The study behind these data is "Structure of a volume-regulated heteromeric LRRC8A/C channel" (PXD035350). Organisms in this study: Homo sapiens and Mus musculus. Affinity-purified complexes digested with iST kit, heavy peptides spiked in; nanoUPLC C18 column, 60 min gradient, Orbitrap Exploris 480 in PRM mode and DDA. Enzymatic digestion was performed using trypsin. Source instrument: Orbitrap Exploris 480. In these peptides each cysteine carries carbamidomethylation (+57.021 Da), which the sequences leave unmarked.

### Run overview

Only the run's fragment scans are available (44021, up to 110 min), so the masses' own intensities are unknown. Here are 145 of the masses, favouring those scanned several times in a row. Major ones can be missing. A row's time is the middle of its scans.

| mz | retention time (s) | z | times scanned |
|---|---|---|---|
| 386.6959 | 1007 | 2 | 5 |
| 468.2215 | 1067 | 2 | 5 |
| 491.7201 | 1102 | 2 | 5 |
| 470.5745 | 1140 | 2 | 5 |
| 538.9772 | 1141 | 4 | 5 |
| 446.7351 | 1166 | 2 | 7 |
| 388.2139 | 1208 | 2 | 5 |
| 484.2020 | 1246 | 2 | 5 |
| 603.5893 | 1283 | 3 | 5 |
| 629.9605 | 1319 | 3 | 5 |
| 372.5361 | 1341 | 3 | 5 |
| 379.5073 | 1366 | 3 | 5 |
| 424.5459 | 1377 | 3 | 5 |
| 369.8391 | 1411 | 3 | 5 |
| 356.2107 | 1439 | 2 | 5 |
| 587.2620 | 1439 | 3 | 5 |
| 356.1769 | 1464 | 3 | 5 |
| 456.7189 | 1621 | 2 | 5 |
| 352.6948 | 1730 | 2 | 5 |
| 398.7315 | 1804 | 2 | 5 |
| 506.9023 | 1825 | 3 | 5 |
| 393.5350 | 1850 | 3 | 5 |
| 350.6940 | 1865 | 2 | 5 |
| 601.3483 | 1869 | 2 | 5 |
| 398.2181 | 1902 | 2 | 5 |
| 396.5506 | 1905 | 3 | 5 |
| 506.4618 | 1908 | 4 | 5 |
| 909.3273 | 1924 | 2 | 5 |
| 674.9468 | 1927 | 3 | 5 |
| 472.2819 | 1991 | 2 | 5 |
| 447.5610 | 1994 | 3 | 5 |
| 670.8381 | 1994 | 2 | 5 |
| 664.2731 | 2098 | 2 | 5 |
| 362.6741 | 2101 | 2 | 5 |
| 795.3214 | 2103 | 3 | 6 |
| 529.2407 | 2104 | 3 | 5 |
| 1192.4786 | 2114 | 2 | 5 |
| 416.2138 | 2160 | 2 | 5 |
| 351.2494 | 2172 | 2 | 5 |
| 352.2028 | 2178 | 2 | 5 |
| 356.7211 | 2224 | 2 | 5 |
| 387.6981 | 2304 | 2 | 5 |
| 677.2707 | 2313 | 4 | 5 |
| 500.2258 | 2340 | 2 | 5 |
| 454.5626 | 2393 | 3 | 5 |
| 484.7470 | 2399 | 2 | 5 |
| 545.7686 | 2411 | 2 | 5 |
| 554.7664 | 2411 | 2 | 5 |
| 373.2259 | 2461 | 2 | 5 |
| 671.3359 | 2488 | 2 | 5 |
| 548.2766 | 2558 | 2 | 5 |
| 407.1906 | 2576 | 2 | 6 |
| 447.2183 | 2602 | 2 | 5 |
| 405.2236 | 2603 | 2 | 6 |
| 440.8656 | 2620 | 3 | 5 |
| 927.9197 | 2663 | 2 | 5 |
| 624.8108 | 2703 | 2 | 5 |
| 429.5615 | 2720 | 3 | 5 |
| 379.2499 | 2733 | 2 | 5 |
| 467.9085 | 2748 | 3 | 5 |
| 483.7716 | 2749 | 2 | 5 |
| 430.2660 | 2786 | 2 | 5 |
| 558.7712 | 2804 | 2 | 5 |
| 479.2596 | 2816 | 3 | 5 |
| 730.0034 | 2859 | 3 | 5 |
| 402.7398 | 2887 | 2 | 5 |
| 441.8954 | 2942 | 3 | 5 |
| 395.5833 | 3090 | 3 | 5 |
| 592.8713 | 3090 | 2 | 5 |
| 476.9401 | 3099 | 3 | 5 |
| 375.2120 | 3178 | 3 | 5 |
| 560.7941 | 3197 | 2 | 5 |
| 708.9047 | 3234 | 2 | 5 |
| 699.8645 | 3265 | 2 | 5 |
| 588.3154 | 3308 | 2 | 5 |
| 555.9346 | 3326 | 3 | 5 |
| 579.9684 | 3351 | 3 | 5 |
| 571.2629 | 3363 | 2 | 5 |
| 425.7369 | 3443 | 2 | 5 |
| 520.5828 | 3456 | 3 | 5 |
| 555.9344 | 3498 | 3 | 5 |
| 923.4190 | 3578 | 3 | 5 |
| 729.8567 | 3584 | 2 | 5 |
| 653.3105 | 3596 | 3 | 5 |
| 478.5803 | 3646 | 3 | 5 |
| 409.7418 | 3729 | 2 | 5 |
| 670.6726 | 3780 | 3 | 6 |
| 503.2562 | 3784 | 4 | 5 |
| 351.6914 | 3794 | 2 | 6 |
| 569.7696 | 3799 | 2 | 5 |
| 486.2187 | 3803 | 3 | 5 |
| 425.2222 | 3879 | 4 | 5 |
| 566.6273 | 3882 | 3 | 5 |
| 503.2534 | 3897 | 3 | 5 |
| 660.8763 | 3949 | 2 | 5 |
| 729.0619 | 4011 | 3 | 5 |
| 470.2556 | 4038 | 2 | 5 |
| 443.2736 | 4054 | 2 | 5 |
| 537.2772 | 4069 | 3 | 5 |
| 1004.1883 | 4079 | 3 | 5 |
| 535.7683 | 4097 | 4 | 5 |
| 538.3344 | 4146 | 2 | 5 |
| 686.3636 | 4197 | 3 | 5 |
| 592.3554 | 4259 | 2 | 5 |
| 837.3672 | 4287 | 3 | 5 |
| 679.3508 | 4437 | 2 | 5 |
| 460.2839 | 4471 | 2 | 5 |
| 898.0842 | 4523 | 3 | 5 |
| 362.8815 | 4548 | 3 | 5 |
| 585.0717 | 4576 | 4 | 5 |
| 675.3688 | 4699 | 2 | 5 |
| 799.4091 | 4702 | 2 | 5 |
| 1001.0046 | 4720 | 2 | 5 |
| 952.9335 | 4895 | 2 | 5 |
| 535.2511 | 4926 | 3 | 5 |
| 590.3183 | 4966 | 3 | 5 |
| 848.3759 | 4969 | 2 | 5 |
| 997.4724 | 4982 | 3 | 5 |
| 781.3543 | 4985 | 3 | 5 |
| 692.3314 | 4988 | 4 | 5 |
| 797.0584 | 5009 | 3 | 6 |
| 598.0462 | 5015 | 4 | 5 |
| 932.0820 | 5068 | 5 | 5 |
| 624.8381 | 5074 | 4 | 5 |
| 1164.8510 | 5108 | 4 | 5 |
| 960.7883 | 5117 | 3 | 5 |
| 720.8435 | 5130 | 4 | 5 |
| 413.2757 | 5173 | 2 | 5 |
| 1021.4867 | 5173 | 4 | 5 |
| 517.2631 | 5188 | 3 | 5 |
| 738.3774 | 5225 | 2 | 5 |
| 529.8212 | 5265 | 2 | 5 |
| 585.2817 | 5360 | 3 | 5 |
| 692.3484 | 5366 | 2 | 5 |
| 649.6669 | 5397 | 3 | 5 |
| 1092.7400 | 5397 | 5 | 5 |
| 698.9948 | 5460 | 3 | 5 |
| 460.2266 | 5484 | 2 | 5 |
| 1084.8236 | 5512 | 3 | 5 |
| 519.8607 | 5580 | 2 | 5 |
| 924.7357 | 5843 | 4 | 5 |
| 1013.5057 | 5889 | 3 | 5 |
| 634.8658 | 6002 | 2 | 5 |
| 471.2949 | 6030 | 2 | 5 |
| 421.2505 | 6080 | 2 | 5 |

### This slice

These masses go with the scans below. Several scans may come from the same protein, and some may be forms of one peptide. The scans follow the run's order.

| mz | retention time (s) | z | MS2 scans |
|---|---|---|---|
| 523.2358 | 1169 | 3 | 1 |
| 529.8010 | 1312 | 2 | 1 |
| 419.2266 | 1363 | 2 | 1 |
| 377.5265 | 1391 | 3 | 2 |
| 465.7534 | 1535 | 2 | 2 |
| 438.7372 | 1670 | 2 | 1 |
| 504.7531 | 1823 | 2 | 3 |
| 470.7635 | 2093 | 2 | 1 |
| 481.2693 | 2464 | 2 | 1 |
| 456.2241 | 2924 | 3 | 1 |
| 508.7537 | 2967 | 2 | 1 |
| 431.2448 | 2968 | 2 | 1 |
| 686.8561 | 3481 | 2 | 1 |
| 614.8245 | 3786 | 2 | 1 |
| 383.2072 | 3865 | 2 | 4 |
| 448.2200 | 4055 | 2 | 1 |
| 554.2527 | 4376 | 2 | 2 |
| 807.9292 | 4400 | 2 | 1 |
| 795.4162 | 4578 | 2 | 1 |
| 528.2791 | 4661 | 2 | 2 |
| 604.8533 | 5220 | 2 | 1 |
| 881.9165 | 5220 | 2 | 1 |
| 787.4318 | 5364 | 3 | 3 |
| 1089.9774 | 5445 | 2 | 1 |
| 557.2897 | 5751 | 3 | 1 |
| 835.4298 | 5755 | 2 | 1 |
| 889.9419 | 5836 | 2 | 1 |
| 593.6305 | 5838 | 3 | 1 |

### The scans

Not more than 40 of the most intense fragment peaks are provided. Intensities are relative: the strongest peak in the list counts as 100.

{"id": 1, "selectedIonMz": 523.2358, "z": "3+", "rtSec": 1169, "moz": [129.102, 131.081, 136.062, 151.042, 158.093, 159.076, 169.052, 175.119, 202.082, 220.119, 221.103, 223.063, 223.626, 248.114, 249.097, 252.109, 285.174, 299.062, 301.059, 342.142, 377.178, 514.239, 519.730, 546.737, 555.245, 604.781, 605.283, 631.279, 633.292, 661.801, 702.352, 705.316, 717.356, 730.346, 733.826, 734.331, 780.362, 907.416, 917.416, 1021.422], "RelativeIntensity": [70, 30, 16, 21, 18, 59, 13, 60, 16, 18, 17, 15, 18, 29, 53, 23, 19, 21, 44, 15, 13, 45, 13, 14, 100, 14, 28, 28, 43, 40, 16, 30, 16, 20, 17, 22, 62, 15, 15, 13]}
Putative peptide: TGSGGVASSSESN(+0.98)RDR
Estimated probability: 95%
Marked peaks:
* 555.245 = y10^2
* 175.119 = y1
* 159.076 = b2
* 633.292 = y12^2
* 661.801 = y13^2
* 131.081 = a2
* 705.316 = y14^2
* 631.279 = y5-17
* 734.331 = y15^2 M+1
* 223.626 = y3^2
* 158.093 = y1-17
* 733.826 = y15^2
* 202.082 = int(GSG)
* 342.142 = b5-18
* 604.781 = y11^2
* 546.737 = y10-17^2
* 519.730 = y9^2
* 1021.422 = y9-17

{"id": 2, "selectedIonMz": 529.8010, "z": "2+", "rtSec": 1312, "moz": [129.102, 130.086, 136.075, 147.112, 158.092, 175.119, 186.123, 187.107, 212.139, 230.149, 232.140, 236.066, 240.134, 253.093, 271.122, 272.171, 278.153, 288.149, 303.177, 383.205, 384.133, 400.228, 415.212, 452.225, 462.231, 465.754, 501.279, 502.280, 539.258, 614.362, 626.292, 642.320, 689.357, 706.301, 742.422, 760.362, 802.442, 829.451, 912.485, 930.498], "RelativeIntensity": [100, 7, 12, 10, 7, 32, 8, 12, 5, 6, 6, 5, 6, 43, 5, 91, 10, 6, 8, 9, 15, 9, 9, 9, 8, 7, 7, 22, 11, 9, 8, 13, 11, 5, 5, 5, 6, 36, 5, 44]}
Putative peptide: KTSQLTPQR
Estimated probability: 99%
Marked peaks:
* 930.498 = y8
* 829.451 = y7
* 175.119 = y1
* 614.362 = y5
* 400.228 = y3
* 383.205 = y3-17
* 303.177 = y2
* 465.754 = y8^2
* 158.092 = y1-17
* 501.279 = y4
* 230.149 = b2
* 912.485 = y8-18
* 742.422 = y6
* 212.139 = b2-18

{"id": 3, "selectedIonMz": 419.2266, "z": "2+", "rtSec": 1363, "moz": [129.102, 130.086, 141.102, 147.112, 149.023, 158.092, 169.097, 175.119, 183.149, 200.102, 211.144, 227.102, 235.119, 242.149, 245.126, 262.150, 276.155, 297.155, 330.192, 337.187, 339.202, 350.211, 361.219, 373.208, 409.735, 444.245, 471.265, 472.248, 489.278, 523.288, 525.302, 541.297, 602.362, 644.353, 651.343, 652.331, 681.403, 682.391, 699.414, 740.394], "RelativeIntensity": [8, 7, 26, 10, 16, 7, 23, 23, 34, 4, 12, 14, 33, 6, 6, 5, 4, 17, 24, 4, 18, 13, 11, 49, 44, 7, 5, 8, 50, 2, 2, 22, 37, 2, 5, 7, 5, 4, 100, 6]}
Putative peptide: PAQPAPEK
Estimated probability: 99%
Marked peaks:
* 373.208 = y3
* 141.102 = a2
* 169.097 = b2
* 541.297 = y5
* 297.155 = b3
* 147.112 = y1
* 129.102 = y1-18
* 130.086 = y1-17
* 652.331 = y6-17
* 444.245 = y4
* 740.394 = y7
* 651.343 = y6-18
* 262.150 = y5-18^2
* 276.155 = y2
* 523.288 = y5-18

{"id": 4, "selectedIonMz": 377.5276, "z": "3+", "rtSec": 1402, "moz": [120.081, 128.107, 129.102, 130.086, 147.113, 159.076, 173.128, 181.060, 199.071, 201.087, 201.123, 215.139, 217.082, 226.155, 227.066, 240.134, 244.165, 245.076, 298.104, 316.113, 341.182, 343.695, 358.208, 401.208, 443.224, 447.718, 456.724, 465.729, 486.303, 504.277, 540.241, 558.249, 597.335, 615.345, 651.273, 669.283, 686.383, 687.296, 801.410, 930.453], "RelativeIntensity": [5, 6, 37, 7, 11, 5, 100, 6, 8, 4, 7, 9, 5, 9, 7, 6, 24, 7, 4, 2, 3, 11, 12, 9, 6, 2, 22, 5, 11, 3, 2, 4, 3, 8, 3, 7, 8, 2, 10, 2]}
Putative peptide: SLEDAEKNPK
Estimated probability: 99%
Marked peaks:
* 173.128 = a2
* 129.102 = y1-18
* 244.165 = y2
* 456.724 = y8-18^2
* 358.208 = y3
* 486.303 = y4
* 343.695 = y6^2
* 147.113 = y1
* 801.410 = y7
* 226.155 = y2-18
* 401.208 = y7^2
* 686.383 = y6
* 615.345 = y5
* 245.076 = int(ED)
* 227.066 = int(ED-18)
* 130.086 = y1-17
* 201.123 = b2
* 443.224 = int(AEKN)
* 465.729 = y8^2
* 217.082 = int(ED-28)
* 201.087 = int(AE)
* 298.104 = int(EDA-18)
* 341.182 = y3-17
* 597.335 = y5-18
* 930.453 = y8
* 316.113 = int(EDA)

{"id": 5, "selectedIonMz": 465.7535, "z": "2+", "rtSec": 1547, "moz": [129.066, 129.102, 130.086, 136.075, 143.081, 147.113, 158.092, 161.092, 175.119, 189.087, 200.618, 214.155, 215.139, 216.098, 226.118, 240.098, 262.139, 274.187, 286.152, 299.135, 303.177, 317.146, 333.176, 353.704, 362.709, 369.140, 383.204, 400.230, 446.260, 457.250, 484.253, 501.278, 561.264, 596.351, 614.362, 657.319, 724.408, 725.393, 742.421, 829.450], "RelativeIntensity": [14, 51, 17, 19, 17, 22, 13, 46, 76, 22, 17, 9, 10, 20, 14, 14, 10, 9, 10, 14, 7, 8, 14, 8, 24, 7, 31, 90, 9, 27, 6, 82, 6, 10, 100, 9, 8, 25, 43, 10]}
Against scan 2, this peptide measures about 128.10 Da lighter. Recurring here: scan 2's y1, y2, y3, y4, y5, y6 and y7.
Putative peptide: TSQLTPQR
Estimated probability: 99%
Marked peaks:
* 614.362 = y5
* 400.230 = y3
* 501.278 = y4
* 175.119 = y1
* 161.092 = a2
* 742.421 = y6
* 383.204 = y3-17
* 725.393 = y6-17
* 362.709 = y6-18^2
* 189.087 = b2
* 216.098 = int(SQ)
* 226.118 = int(PQ)
* 299.135 = b3-18
* 158.092 = y1-17
* 215.139 = int(LT)
* 596.351 = y5-18
* 829.450 = y7
* 286.152 = y2-17
* 724.408 = y6-18
* 317.146 = b3
* 303.177 = y2
* 484.253 = y4-17

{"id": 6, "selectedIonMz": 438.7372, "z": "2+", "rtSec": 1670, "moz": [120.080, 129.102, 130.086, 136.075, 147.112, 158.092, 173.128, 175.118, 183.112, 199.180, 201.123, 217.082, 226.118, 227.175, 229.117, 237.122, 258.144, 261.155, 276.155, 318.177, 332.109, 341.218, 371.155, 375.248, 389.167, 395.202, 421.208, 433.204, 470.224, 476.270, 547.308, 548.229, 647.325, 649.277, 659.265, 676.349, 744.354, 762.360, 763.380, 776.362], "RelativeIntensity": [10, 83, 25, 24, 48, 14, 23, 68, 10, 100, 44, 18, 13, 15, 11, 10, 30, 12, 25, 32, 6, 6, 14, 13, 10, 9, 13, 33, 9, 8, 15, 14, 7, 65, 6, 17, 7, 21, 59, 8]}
Putative peptide: ISEATVEK
Estimated probability: 99%
Marked peaks:
* 129.102 = y1-18
* 763.380 = y7
* 147.112 = y1
* 201.123 = b2
* 258.144 = y2-18
* 130.086 = y1-17
* 276.155 = y2
* 173.128 = a2
* 676.349 = y6
* 547.308 = y5
* 183.112 = b2-18
* 389.167 = int(SEAT)
* 476.270 = y4

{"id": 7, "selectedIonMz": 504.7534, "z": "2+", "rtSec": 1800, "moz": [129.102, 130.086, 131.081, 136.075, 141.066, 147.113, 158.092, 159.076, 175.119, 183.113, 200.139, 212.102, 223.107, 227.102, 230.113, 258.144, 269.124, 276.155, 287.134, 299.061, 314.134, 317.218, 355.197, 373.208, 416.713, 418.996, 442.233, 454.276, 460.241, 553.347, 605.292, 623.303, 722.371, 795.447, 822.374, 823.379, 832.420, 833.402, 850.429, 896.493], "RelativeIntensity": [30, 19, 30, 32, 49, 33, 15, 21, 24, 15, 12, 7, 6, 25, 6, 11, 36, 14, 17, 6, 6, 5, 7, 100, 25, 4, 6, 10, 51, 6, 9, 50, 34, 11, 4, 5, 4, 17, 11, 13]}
Putative peptide: GTQVYSPEK
Estimated probability: 99%
Marked peaks:
* 373.208 = y3
* 460.241 = y4
* 623.303 = y5
* 141.066 = b2-18
* 269.124 = b3-18
* 722.371 = y6
* 147.113 = y1
* 136.075 = immonium Y
* 129.102 = y1-18
* 131.081 = a2
* 416.713 = y7-18^2
* 227.102 = int(PE)
* 159.076 = b2
* 130.086 = y1-17
* 287.134 = b3
* 833.402 = y7-17
* 276.155 = y2
* 850.429 = y7
* 258.144 = y2-18
* 605.292 = y5-18
* 212.102 = int(TQ-18)
* 355.197 = y3-18
* 314.134 = int(SPE)
* 442.233 = y4-18
* 230.113 = int(TQ)
* 832.420 = y7-18
Looks chimeric with: ITNQVHGLK/2 at m/z 505.29, with y3 317.218, y4 454.276, y5 553.347, y7 795.447, y8 896.493

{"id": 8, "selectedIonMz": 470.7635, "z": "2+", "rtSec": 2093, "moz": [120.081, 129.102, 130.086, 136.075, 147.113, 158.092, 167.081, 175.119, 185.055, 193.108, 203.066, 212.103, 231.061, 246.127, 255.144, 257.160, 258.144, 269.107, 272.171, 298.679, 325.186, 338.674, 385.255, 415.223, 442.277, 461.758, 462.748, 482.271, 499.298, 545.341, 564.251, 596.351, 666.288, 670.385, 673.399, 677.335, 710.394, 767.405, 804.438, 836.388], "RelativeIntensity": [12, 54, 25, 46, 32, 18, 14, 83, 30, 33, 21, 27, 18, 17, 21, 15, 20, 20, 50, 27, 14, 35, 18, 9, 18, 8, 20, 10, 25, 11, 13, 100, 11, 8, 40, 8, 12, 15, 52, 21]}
Putative peptide: ESKPGGLPR
Estimated probability: 99%
Marked peaks:
* 596.351 = y6
* 175.119 = y1
* 272.171 = y2
* 212.103 = int(PGG)
* 298.679 = y6^2
* 499.298 = y5
* 255.144 = y2-17
* 442.277 = y4
* 385.255 = y3
* 158.092 = y1-17
* 325.186 = int(PGGL)
* 482.271 = y5-17
* 461.758 = p-18^2

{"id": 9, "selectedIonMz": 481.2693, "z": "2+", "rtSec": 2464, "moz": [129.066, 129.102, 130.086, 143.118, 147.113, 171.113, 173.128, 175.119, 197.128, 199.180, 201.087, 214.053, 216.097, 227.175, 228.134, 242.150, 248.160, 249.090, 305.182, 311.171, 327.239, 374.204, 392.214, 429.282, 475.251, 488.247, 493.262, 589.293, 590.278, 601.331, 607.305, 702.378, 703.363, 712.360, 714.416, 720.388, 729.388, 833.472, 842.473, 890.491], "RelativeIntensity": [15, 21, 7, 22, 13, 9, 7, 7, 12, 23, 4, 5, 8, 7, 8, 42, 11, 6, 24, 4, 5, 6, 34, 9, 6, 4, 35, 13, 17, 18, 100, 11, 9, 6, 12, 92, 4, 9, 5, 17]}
Putative peptide: AGLLNTSGTK
Estimated probability: 99%
Marked peaks:
* 607.305 = y6
* 720.388 = y7
* 242.150 = b3
* 493.262 = y5
* 392.214 = y4
* 305.182 = y3
* 199.180 = int(LL-28)
* 143.118 = int(GL-28)
* 129.102 = y1-18
* 890.491 = y9
* 590.278 = y6-17
* 129.066 = b2
* 147.113 = y1
* 589.293 = y6-18
* 702.378 = y7-18
* 248.160 = y2
* 703.363 = y7-17
* 833.472 = y8
* 171.113 = int(GL)
* 228.134 = int(LN)
* 216.097 = int(NT)
* 130.086 = y1-17
* 227.175 = int(LL)
* 374.204 = y4-18
* 475.251 = y5-18
Looks chimeric with: LSAAEEIQGDGPKK/3 at m/z 481.59, with y4 429.282, y6 601.331, y7 729.388, y8 842.473

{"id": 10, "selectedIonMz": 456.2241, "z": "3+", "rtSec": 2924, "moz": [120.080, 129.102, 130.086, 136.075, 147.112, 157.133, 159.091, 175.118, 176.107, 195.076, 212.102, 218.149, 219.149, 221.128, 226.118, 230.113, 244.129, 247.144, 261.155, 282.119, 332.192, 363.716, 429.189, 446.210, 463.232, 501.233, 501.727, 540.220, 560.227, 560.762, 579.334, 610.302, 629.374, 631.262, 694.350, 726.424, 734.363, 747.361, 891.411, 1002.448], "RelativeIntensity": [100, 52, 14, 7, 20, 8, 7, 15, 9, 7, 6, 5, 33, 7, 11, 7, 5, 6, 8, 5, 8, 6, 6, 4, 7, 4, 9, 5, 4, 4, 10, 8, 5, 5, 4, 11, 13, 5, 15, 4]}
Putative peptide: VFTQGSHFMANK
Estimated probability: 99%
Marked peaks:
* 120.080 = immonium F
* 129.102 = y1-18
* 219.149 = a2
* 147.112 = y1
* 891.411 = y8
* 130.086 = y1-17
* 501.727 = y9-17^2
* 610.302 = y5
* 261.155 = y2
* 332.192 = y3
* 230.113 = int(TQ)
* 463.232 = y4
* 212.102 = int(TQ-18)
* 247.144 = b2
* 429.189 = int(GSHF)
* 282.119 = int(GSH)
* 244.129 = y2-17
* 747.361 = y6
* 560.762 = y10^2
* 501.233 = y9-18^2
* 1002.448 = y9-17
* 446.210 = y8^2

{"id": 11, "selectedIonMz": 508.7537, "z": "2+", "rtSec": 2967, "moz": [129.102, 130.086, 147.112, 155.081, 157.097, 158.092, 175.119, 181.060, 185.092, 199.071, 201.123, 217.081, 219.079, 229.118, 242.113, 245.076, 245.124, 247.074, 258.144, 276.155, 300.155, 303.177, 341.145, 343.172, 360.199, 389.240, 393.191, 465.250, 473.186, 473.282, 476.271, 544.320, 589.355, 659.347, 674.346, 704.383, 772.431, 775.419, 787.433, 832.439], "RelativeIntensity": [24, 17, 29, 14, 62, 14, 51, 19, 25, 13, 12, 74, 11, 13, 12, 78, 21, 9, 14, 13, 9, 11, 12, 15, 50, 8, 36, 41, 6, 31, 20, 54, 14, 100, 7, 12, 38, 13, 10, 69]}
Putative peptide: DEIDAIGGAR
Estimated probability: 99%
Marked peaks:
* 659.347 = y7
* 245.076 = b2
* 217.081 = a2
* 544.320 = y6
* 175.119 = y1
* 360.199 = y4
* 772.431 = y8
* 473.282 = y5
* 343.172 = y4-17
* 158.092 = y1-17
* 229.118 = int(ID)
* 201.123 = int(ID-28)
* 303.177 = y3
* 300.155 = int(IDA)
* 473.186 = b4

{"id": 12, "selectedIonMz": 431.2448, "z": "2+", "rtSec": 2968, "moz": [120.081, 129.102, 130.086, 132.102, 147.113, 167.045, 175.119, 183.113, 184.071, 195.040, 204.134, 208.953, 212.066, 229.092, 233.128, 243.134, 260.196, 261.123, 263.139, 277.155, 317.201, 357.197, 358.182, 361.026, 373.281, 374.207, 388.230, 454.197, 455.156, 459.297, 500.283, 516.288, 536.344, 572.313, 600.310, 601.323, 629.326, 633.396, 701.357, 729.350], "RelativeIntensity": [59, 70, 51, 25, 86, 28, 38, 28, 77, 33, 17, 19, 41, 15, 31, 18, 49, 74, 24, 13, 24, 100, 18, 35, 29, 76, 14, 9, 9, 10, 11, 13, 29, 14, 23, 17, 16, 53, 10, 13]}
Putative peptide: NNPYLIK
Estimated probability: 99%
Marked peaks:
* 147.113 = y1
* 374.207 = int(PYL)
* 129.102 = y1-18
* 633.396 = y5
* 130.086 = y1-17
* 260.196 = y2
* 212.066 = b2-17
* 373.281 = y3
* 536.344 = y4
* 317.201 = y5^2
* 229.092 = b2

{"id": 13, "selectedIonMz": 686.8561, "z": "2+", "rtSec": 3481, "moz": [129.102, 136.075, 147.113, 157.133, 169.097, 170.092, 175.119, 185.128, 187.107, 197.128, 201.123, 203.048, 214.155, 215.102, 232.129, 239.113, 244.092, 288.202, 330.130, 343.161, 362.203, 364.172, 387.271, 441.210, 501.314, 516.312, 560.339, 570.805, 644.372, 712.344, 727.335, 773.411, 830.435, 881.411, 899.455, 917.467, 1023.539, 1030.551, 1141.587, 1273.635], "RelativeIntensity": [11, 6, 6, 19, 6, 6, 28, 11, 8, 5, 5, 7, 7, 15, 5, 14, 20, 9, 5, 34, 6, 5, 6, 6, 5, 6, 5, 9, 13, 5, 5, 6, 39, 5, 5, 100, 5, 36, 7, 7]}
Putative peptide: VDQLSGEQEVLR
Estimated probability: 99%
Marked peaks:
* 917.467 = y8
* 830.435 = y7
* 1030.551 = y9
* 343.161 = b3
* 175.119 = y1
* 244.092 = int(DQ)
* 215.102 = b2
* 644.372 = y5
* 288.202 = y2
* 570.805 = y10-18^2
* 187.107 = a2
* 1141.587 = y10-17
* 1273.635 = y11
* 773.411 = y6
* 387.271 = y3
* 516.312 = y4
* 201.123 = int(LS)
* 899.455 = y8-18

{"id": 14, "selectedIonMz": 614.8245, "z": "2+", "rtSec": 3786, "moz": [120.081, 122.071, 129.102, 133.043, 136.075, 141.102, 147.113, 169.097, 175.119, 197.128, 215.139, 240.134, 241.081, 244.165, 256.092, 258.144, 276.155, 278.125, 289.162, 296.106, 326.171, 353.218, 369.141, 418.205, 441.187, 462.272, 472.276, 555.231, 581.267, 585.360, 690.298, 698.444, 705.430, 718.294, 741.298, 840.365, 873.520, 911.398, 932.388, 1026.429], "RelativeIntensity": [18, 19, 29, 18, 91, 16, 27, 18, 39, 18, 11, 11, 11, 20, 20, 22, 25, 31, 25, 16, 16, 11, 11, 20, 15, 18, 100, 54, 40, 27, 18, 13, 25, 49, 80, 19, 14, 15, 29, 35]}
Putative peptide: GSEEQLLPVEK
Estimated probability: 99%
Marked peaks:
* 472.276 = y4
* 129.102 = y1-18
* 147.113 = y1
* 585.360 = y5
* 276.155 = y2
* 258.144 = y2-18
* 256.092 = b3-18
* 326.171 = int(PVE)
* 698.444 = y6

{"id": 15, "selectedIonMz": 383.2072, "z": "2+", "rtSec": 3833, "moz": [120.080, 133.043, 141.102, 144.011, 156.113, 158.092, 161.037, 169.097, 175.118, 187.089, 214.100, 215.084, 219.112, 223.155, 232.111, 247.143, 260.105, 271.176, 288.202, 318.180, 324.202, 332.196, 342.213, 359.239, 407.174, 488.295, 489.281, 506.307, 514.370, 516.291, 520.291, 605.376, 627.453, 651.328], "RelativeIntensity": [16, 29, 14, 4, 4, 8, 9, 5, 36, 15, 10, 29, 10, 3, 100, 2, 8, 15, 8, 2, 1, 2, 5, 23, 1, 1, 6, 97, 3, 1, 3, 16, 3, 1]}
Putative peptide: AGMFAIR
Estimated probability: 95%
Marked peaks:
* 232.111 = a3
* 506.307 = y4
* 175.118 = y1
* 359.239 = y3
* 120.080 = immonium F
* 271.176 = y2-17
* 219.112 = int(FA)
* 288.202 = y2
* 260.105 = b3
* 158.092 = y1-17
* 489.281 = y4-17
* 342.213 = y3-17
* 332.196 = int(FAI)
* 488.295 = y4-18
* 407.174 = b4

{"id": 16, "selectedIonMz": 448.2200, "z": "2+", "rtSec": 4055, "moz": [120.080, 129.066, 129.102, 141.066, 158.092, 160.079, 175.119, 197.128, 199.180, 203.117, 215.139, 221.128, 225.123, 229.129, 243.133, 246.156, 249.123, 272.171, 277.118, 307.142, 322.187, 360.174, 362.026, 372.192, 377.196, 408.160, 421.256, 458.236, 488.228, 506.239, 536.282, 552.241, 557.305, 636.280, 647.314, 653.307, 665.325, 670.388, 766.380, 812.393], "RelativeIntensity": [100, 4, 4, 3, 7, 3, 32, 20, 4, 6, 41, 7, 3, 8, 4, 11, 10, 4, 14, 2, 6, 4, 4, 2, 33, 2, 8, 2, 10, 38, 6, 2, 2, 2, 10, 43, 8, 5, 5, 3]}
Putative peptide: ELFEMAR
Estimated probability: 99%
Marked peaks:
* 120.080 = immonium F
* 653.307 = y5
* 215.139 = a2
* 506.239 = y4
* 377.196 = y3
* 175.119 = y1
* 277.118 = int(FE)
* 246.156 = y2
* 488.228 = y4-18
* 249.123 = int(FE-28)
* 229.129 = y2-17
* 158.092 = y1-17
* 243.133 = b2
* 225.123 = b2-18
* 636.280 = y5-17
* 408.160 = int(FEM)
* 372.192 = b3-18

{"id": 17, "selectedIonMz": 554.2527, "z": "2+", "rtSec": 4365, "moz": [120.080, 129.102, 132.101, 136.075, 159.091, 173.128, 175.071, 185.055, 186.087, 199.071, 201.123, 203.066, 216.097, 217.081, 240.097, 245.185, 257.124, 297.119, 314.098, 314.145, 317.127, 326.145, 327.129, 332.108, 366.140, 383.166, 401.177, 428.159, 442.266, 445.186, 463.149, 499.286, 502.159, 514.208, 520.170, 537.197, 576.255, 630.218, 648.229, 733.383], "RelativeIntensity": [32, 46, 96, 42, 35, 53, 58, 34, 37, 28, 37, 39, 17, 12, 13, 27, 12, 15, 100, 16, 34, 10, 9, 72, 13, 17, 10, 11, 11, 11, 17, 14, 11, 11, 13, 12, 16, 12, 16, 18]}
Putative peptide: DSEMGQQSLL
Estimated probability: 99%
Marked peaks:
* 314.098 = b3-18
* 132.101 = y1
* 332.108 = b3
* 175.071 = a2
* 173.128 = int(SL-28)
* 203.066 = b2
* 201.123 = int(SL)
* 186.087 = int(GQ)
* 185.055 = b2-18
* 317.127 = int(MGQ)
* 199.071 = int(SE-18)
* 245.185 = y2
* 463.149 = b4
* 216.097 = int(QS)
* 648.229 = b6
* 314.145 = int(GQQ)
* 520.170 = b5
* 257.124 = int(QQ)
* 630.218 = b6-18
* 217.081 = int(SE)
* 445.186 = int(MGQQ)
* 442.266 = y4-18
* 502.159 = b5-18
* 401.177 = int(GQQS)

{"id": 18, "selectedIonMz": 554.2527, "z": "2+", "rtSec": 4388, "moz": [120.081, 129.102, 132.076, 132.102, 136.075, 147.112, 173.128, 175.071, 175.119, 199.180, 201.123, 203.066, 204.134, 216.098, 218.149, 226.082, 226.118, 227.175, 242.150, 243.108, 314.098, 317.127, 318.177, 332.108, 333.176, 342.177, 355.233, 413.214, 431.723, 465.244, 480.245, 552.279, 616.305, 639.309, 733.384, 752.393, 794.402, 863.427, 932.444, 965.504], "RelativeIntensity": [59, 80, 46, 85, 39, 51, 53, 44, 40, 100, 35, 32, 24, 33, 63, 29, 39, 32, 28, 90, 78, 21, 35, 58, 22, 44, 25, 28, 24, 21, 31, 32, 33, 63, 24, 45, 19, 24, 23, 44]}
Putative peptide: DSEMGQQSLL
Estimated probability: 45%
Marked peaks:
* 132.102 = y1
* 314.098 = b3-18
* 332.108 = b3
* 175.071 = a2
* 203.066 = b2
* 227.175 = y2-18

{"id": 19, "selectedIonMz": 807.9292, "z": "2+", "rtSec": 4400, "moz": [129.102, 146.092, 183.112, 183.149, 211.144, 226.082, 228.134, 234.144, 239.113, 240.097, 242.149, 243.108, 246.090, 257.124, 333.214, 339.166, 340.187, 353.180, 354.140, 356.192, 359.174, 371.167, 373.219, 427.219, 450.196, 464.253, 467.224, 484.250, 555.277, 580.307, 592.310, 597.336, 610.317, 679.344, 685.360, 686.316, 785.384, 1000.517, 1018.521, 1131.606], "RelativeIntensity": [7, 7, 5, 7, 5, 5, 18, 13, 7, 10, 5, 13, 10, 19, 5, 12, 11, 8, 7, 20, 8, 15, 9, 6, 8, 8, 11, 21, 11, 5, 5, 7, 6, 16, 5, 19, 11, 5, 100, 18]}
Putative peptide: LNQQLPIESQMVSK
Estimated probability: 99%
Marked peaks:
* 1018.521 = y9
* 484.250 = b4
* 356.192 = b3
* 257.124 = int(QQ)
* 686.316 = int(PIESQM)
* 228.134 = b2
* 1131.606 = y10
* 679.344 = y6
* 371.167 = int(NQQ)
* 234.144 = y2
* 243.108 = int(NQ)
* 339.166 = b3-17
* 340.187 = int(PIE)
* 555.277 = int(PIESQ)
* 467.224 = b4-17
* 464.253 = y4
* 359.174 = int(QMV)
* 597.336 = b5
* 183.149 = int(LP-28)
* 129.102 = y1-18
* 427.219 = int(PIES)
* 685.360 = y12-18^2
* 211.144 = int(LP)
* 242.149 = int(QL)
* 580.307 = b5-17
* 592.310 = y5
* 1000.517 = y9-18
* 333.214 = y3

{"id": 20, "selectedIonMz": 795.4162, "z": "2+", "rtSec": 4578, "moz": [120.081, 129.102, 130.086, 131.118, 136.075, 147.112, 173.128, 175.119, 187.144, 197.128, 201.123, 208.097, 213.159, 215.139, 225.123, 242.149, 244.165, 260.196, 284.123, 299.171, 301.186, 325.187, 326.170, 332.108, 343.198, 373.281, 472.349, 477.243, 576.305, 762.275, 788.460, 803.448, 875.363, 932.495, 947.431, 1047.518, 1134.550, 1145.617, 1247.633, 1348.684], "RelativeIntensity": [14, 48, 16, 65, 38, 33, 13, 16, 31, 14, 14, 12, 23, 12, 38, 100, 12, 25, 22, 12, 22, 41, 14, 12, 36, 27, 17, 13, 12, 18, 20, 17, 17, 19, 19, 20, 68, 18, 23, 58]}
Putative peptide: LQTLSDESDEVILK
Estimated probability: 99%
Marked peaks:
* 242.149 = b2
* 1134.550 = y10
* 1348.684 = y12
* 129.102 = y1-18
* 325.187 = b3-18
* 225.123 = b2-17
* 343.198 = b3
* 147.112 = y1
* 187.144 = int(TL-28)
* 373.281 = y3
* 260.196 = y2
* 1247.633 = y11
* 213.159 = int(VI)
* 1047.518 = y9
* 932.495 = y8
* 472.349 = y4
* 803.448 = y7
* 130.086 = y1-17
* 326.170 = b3-17
* 201.123 = int(LS)
* 197.128 = int(TL-18)
* 173.128 = int(LS-28)
* 332.108 = int(SDE)
* 215.139 = int(TL)

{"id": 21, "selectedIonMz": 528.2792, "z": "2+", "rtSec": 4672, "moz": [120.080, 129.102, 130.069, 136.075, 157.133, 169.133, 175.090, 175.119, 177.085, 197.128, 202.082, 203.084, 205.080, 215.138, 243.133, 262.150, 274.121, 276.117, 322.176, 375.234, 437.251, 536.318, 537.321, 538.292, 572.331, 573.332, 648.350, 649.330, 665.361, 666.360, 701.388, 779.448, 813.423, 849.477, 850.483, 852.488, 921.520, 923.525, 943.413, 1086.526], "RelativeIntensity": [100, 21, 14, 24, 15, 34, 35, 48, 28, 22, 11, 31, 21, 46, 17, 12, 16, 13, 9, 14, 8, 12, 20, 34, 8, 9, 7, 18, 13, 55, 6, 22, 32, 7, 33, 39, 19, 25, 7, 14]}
Putative peptide: ELFQYISR
Estimated probability: 99%
Marked peaks:
* 120.080 = immonium F
* 666.360 = y5
* 175.119 = y1
* 215.138 = a2
* 538.292 = y4
* 813.423 = y6
* 136.075 = immonium Y
* 649.330 = y5-17
* 243.133 = b2
* 375.234 = y3
* 262.150 = y2
* 648.350 = y5-18

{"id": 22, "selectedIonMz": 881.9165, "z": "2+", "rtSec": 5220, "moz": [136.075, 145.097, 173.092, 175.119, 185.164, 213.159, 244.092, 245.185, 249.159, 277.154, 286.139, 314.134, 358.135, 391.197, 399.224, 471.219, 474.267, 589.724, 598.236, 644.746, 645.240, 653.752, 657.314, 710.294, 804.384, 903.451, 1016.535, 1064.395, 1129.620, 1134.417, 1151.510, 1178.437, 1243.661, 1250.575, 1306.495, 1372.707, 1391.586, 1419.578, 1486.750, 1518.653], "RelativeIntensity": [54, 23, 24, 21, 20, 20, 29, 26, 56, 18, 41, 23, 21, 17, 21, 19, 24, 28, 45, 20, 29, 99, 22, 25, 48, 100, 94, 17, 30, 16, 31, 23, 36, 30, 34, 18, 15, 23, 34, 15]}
Putative peptide: TASDDRECENQLVLL
Estimated probability: 90%
Marked peaks:
* 653.752 = b11^2
* 1306.495 = b11
* 645.240 = b11-17^2
* 589.724 = b10^2
* 245.185 = y2
* 710.294 = b12^2
* 173.092 = b2
* 145.097 = a2
* 1419.578 = b12
* 1178.437 = b10
* 644.746 = b11-18^2
* 1064.395 = b9
* 1518.653 = b13
* 1391.586 = a12

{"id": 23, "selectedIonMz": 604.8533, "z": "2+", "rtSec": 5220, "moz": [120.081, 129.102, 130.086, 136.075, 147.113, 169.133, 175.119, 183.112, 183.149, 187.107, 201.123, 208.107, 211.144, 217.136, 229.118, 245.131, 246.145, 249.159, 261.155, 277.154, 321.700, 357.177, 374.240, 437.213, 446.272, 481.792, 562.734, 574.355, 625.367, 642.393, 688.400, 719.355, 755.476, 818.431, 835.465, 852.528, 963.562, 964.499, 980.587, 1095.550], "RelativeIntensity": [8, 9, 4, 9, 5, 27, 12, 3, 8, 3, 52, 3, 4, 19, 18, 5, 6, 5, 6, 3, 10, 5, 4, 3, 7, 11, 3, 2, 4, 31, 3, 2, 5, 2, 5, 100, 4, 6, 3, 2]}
Putative peptide: DLQPLPVSALR
Estimated probability: 99%
Marked peaks:
* 852.528 = y8
* 201.123 = a2
* 642.393 = y6
* 229.118 = b2
* 175.119 = y1
* 481.792 = y9-18^2
* 321.700 = y6^2
* 183.149 = int(PL-28)
* 446.272 = y4
* 755.476 = y7
* 357.177 = b3
* 211.144 = int(PL)
* 963.562 = y9-17
* 625.367 = y6-17
* 187.107 = int(VS)
* 980.587 = y9

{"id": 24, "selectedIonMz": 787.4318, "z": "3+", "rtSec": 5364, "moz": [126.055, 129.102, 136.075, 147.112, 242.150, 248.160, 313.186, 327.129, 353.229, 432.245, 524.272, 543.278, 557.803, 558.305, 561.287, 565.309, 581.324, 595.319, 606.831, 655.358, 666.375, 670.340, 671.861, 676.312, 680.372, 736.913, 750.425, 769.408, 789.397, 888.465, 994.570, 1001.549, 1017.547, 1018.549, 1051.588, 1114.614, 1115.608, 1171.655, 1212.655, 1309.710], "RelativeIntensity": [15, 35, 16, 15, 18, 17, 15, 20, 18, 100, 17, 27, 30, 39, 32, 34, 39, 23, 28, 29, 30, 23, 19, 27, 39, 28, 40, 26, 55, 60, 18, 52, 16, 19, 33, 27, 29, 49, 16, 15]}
Putative peptide: VPRPDGKPDNLGLLVLDEPSTK
Estimated probability: 99%
Marked peaks:
* 432.245 = y4
* 888.465 = y8
* 789.397 = y7
* 1001.549 = y9
* 1171.655 = y11
* 750.425 = b7
* 680.372 = b13^2
* 129.102 = y1-18
* 565.309 = b5
* 561.287 = y5
* 736.913 = b14^2
* 543.278 = y5-18
* 676.312 = y6
* 595.319 = b11^2
* 327.129 = int(PDN)
* 671.861 = b13-17^2
* 353.229 = b3
* 248.160 = y2
* 147.112 = y1

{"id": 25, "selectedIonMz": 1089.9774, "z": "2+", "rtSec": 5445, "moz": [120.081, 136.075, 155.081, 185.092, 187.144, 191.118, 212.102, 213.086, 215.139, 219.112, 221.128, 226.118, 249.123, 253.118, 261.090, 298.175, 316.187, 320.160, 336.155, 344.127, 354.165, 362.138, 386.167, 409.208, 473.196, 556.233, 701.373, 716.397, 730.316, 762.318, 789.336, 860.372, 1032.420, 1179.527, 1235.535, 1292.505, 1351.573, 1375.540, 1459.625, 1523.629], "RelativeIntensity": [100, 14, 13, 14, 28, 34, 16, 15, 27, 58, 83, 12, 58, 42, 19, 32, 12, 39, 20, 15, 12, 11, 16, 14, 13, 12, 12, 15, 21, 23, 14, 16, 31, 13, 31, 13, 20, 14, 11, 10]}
Putative peptide: AFTPSSNSTSQAGDMETLTFS
Estimated probability: 90%
Marked peaks:
* 120.081 = immonium F
* 219.112 = b2
* 253.118 = y2
* 320.160 = b3
* 191.118 = a2
* 298.175 = int(TLT-18)
* 336.155 = y3-18
* 1351.573 = b14
* 386.167 = int(PSSN)
* 344.127 = int(MET-18)
* 473.196 = int(PSSNS)
* 1179.527 = b12
* 316.187 = int(TLT)
* 354.165 = y3
* 362.138 = int(MET)

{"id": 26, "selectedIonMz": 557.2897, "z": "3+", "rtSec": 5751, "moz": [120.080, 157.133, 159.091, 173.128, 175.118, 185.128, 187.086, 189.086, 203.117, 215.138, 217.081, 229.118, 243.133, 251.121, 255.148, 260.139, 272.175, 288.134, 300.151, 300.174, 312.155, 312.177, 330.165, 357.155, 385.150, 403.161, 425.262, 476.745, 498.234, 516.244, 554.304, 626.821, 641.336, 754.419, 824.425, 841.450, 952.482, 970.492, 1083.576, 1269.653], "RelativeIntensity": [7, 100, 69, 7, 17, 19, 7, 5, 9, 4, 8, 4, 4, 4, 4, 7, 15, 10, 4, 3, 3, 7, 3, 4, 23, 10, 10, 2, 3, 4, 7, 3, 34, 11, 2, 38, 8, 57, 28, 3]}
Putative peptide: AIDTWIESISELHR
Estimated probability: 99%
Marked peaks:
* 157.133 = a2
* 159.091 = immonium W
* 970.492 = y8
* 841.450 = y7
* 641.336 = y5
* 1083.576 = y9
* 385.150 = int(DTW-18)
* 185.128 = b2
* 175.118 = y1
* 754.419 = y6
* 403.161 = int(DTW)
* 288.134 = int(TW)
* 425.262 = y3
* 952.482 = y8-18
* 217.081 = int(DT)
* 260.139 = int(TW-28)
* 312.177 = y2
* 554.304 = y4
* 189.086 = int(DT-28)
* 215.138 = int(IE-28)
* 243.133 = int(IE)
* 516.244 = int(IDTW)
* 229.118 = int(ID)
* 300.151 = b3
* 1269.653 = y10
* 330.165 = int(IDT)
* 626.821 = y10-17^2
* 312.155 = int(IDT-18)
* 824.425 = y7-17
* 476.745 = y8-18^2

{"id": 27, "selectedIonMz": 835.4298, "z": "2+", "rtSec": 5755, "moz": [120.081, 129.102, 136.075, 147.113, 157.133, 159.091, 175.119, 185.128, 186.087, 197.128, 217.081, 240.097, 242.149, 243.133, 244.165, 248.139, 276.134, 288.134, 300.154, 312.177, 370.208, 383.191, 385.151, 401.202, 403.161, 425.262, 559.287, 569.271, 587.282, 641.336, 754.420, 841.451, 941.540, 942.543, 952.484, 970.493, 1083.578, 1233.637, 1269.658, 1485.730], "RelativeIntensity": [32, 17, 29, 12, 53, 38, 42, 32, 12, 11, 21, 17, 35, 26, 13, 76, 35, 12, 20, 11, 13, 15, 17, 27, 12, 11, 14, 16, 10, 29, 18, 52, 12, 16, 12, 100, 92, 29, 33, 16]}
The same neutral mass as scan 26, at another charge and at about the same time. Shared peaks include scan 26's y2, y3, y5, y6, y7, y8, y9 and y10.
Putative peptide: AIDTWIESISELHR
Estimated probability: 99%
Marked peaks:
* 970.493 = y8
* 1083.578 = y9
* 157.133 = a2
* 841.451 = y7
* 175.119 = y1
* 159.091 = immonium W
* 1269.658 = y10
* 185.128 = b2
* 641.336 = y5
* 401.202 = b4
* 243.133 = int(IE)
* 217.081 = int(DT)
* 300.154 = b3
* 754.420 = y6
* 385.151 = int(DTW-18)
* 569.271 = b5-18
* 1485.730 = y12
* 383.191 = b4-18
* 559.287 = a5
* 288.134 = int(TW)
* 952.484 = y8-18
* 403.161 = int(DTW)
* 425.262 = y3
* 312.177 = y2
* 587.282 = b5

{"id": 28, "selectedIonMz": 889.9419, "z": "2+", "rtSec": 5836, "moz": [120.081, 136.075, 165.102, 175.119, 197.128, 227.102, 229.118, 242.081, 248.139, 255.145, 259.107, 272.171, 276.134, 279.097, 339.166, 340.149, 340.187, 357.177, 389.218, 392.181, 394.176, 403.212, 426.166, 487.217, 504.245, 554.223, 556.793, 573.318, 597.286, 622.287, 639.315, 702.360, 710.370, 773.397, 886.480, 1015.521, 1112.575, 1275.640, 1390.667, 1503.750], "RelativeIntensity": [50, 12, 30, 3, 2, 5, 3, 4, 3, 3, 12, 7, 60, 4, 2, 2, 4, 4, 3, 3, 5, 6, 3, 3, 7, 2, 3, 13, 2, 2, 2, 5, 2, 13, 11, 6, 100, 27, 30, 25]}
Putative peptide: FQIDYPEIAEGIMPR
Estimated probability: 99%
Marked peaks:
* 1112.575 = y10
* 276.134 = b2
* 120.081 = immonium F
* 1390.667 = y12
* 1275.640 = y11
* 1503.750 = y13
* 773.397 = y7
* 573.318 = y5
* 259.107 = b2-17
* 136.075 = immonium Y
* 886.480 = y8
* 504.245 = b4
* 272.171 = y2
* 1015.521 = y9
* 403.212 = y3
* 702.360 = y6
* 227.102 = int(PE)
* 357.177 = int(QID)
* 340.187 = int(PEI)
* 279.097 = int(DY)
* 389.218 = b3
* 556.793 = y10^2
* 248.139 = a2
* 255.145 = y2-17
* 392.181 = int(IDY)
* 487.217 = b4-17
* 175.119 = y1
* 229.118 = int(ID)
* 597.286 = int(PEIAEG)

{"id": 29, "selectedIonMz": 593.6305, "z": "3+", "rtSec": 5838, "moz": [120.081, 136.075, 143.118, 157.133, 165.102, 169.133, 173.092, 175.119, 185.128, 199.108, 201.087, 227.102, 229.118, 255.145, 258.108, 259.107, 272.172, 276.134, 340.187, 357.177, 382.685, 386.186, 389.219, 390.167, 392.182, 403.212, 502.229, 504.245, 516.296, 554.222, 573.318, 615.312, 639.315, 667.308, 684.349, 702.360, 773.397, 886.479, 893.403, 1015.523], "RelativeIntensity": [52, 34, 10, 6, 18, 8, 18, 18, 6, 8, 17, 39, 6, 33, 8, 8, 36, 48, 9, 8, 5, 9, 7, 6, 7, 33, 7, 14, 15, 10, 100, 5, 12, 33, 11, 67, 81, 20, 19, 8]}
Same neutral mass as scan 28, in a different charge state and at about the same time. The peaks in common include that scan's y1, y2, y3, y5, y6, y7, y8 and y9.
Putative peptide: FQIDYPEIAEGIMPR
Estimated probability: 99%
Marked peaks:
* 573.318 = y5
* 773.397 = y7
* 702.360 = y6
* 120.081 = immonium F
* 276.134 = b2
* 227.102 = int(PE)
* 272.172 = y2
* 136.075 = immonium Y
* 667.308 = b5
* 255.145 = y2-17
* 403.212 = y3
* 886.479 = y8
* 893.403 = b7
* 173.092 = int(AE-28)
* 175.119 = y1
* 201.087 = int(AE)
* 516.296 = y4
* 504.245 = b4
* 639.315 = a5
* 684.349 = y6-18
* 340.187 = int(PEI)
* 386.186 = y3-17
* 199.108 = int(PE-28)
* 357.177 = int(QID)
* 259.107 = b2-17
* 1015.523 = y9
* 258.108 = int(AEG)
* 389.219 = b3
* 392.182 = int(IDY)
* 390.167 = int(YPE)
* 157.133 = int(IA-28)
* 229.118 = int(ID)
* 185.128 = int(IA)

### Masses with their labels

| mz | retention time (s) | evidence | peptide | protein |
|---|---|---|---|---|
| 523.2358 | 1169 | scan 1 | TGSGGVASSSESN(+0.98)RDR | SF3A2 |
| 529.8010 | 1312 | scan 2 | KTSQLTPQR | IFT46 |
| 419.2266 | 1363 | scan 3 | PAQPAPEK | SF3A2 |
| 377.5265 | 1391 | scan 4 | SLEDAEKNPK | IFT46 |
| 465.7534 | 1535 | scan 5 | TSQLTPQR | IFT46 |
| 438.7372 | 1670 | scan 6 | ISEATVEK | AAR2 |
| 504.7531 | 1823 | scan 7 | GTQVYSPEK | SNRNP200 |
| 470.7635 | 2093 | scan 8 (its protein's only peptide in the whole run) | ESKPGGLPR | PLCL2 (rests on one peptide) |
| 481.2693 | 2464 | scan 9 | AGLLNTSGTK | VAC14 |
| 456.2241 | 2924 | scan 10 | VFTQGSHFMANK | SNRNP200 |
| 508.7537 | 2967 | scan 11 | DEIDAIGGAR | PSMC2 |
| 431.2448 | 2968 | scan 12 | NNPYLIK | VAC14 |
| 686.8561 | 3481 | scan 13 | VDQLSGEQEVLR | MAPK8IP3 |
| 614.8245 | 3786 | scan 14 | GSEEQLLPVEK | SNRNP200 |
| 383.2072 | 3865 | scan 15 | AGMFAIR | PSMC2 (or a close relative) |
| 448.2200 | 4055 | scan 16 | ELFEMAR | PSMC2 |
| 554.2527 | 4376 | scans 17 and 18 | DSEMGQQSLL | SF3A2 |
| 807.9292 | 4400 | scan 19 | LNQQLPIESQMVSK | SNRNP200 |
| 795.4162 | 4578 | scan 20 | LQTLSDESDEVILK | VAC14 |
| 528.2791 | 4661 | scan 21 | ELFQYISR | IFT46 |
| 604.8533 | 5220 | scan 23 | DLQPLPVSALR | SNRNP200 |
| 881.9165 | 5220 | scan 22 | TASDDRECENQLVLL | SNRNP200 |
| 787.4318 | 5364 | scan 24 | VPRPDGKPDNLGLLVLDEPSTK | IFT46 |
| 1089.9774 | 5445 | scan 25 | AFTPSSNSTSQAGDMETLTFS | IFT46 |
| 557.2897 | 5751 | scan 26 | AIDTWIESISELHR | IFT46 |
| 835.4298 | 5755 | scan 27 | AIDTWIESISELHR | IFT46 |
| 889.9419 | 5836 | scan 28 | FQIDYPEIAEGIMPR | SF3A2 |
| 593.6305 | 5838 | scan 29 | FQIDYPEIAEGIMPR | SF3A2 |

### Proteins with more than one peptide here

- Scans 1, 3, 17, 28 and 29: 4 peptides of Splicing factor 3A subunit 2 (SF3A2, Q15428). These scans cover residues 11-26, 94-101 and 124-148 of its 464 residues. Scan 18 may belong here too.
- Scans 2, 4, 5, 21, 24, 25, 26 and 27: 7 peptides of Intraflagellar transport protein 46 homolog (IFT46, Q9NQC8). These scans cover residues 19-27, 80-87, 119-140, 168-191 and 284-304 of its 304 residues.
- Scans 7, 10, 14, 19, 22 and 23: 6 peptides of U5 small nuclear ribonucleoprotein 200 kDa helicase (SNRNP200, O75643). These scans cover residues 295-309, 415-426, 456-466, 830-838, 883-896 and 1303-1313 of its 2136 residues.
- Scans 9, 12 and 20: 3 peptides of Protein VAC14 homolog (VAC14, Q08AM6). These scans cover residues 448-461, 503-512 and 689-695 of its 782 residues.
- Scans 11, 15 and 16: 3 peptides of 26S proteasome regulatory subunit 7 (PSMC2, P35998). These scans cover residues 259-265, 275-284 and 392-398 of its 433 residues. 1 of the peptides could also come from a close relative.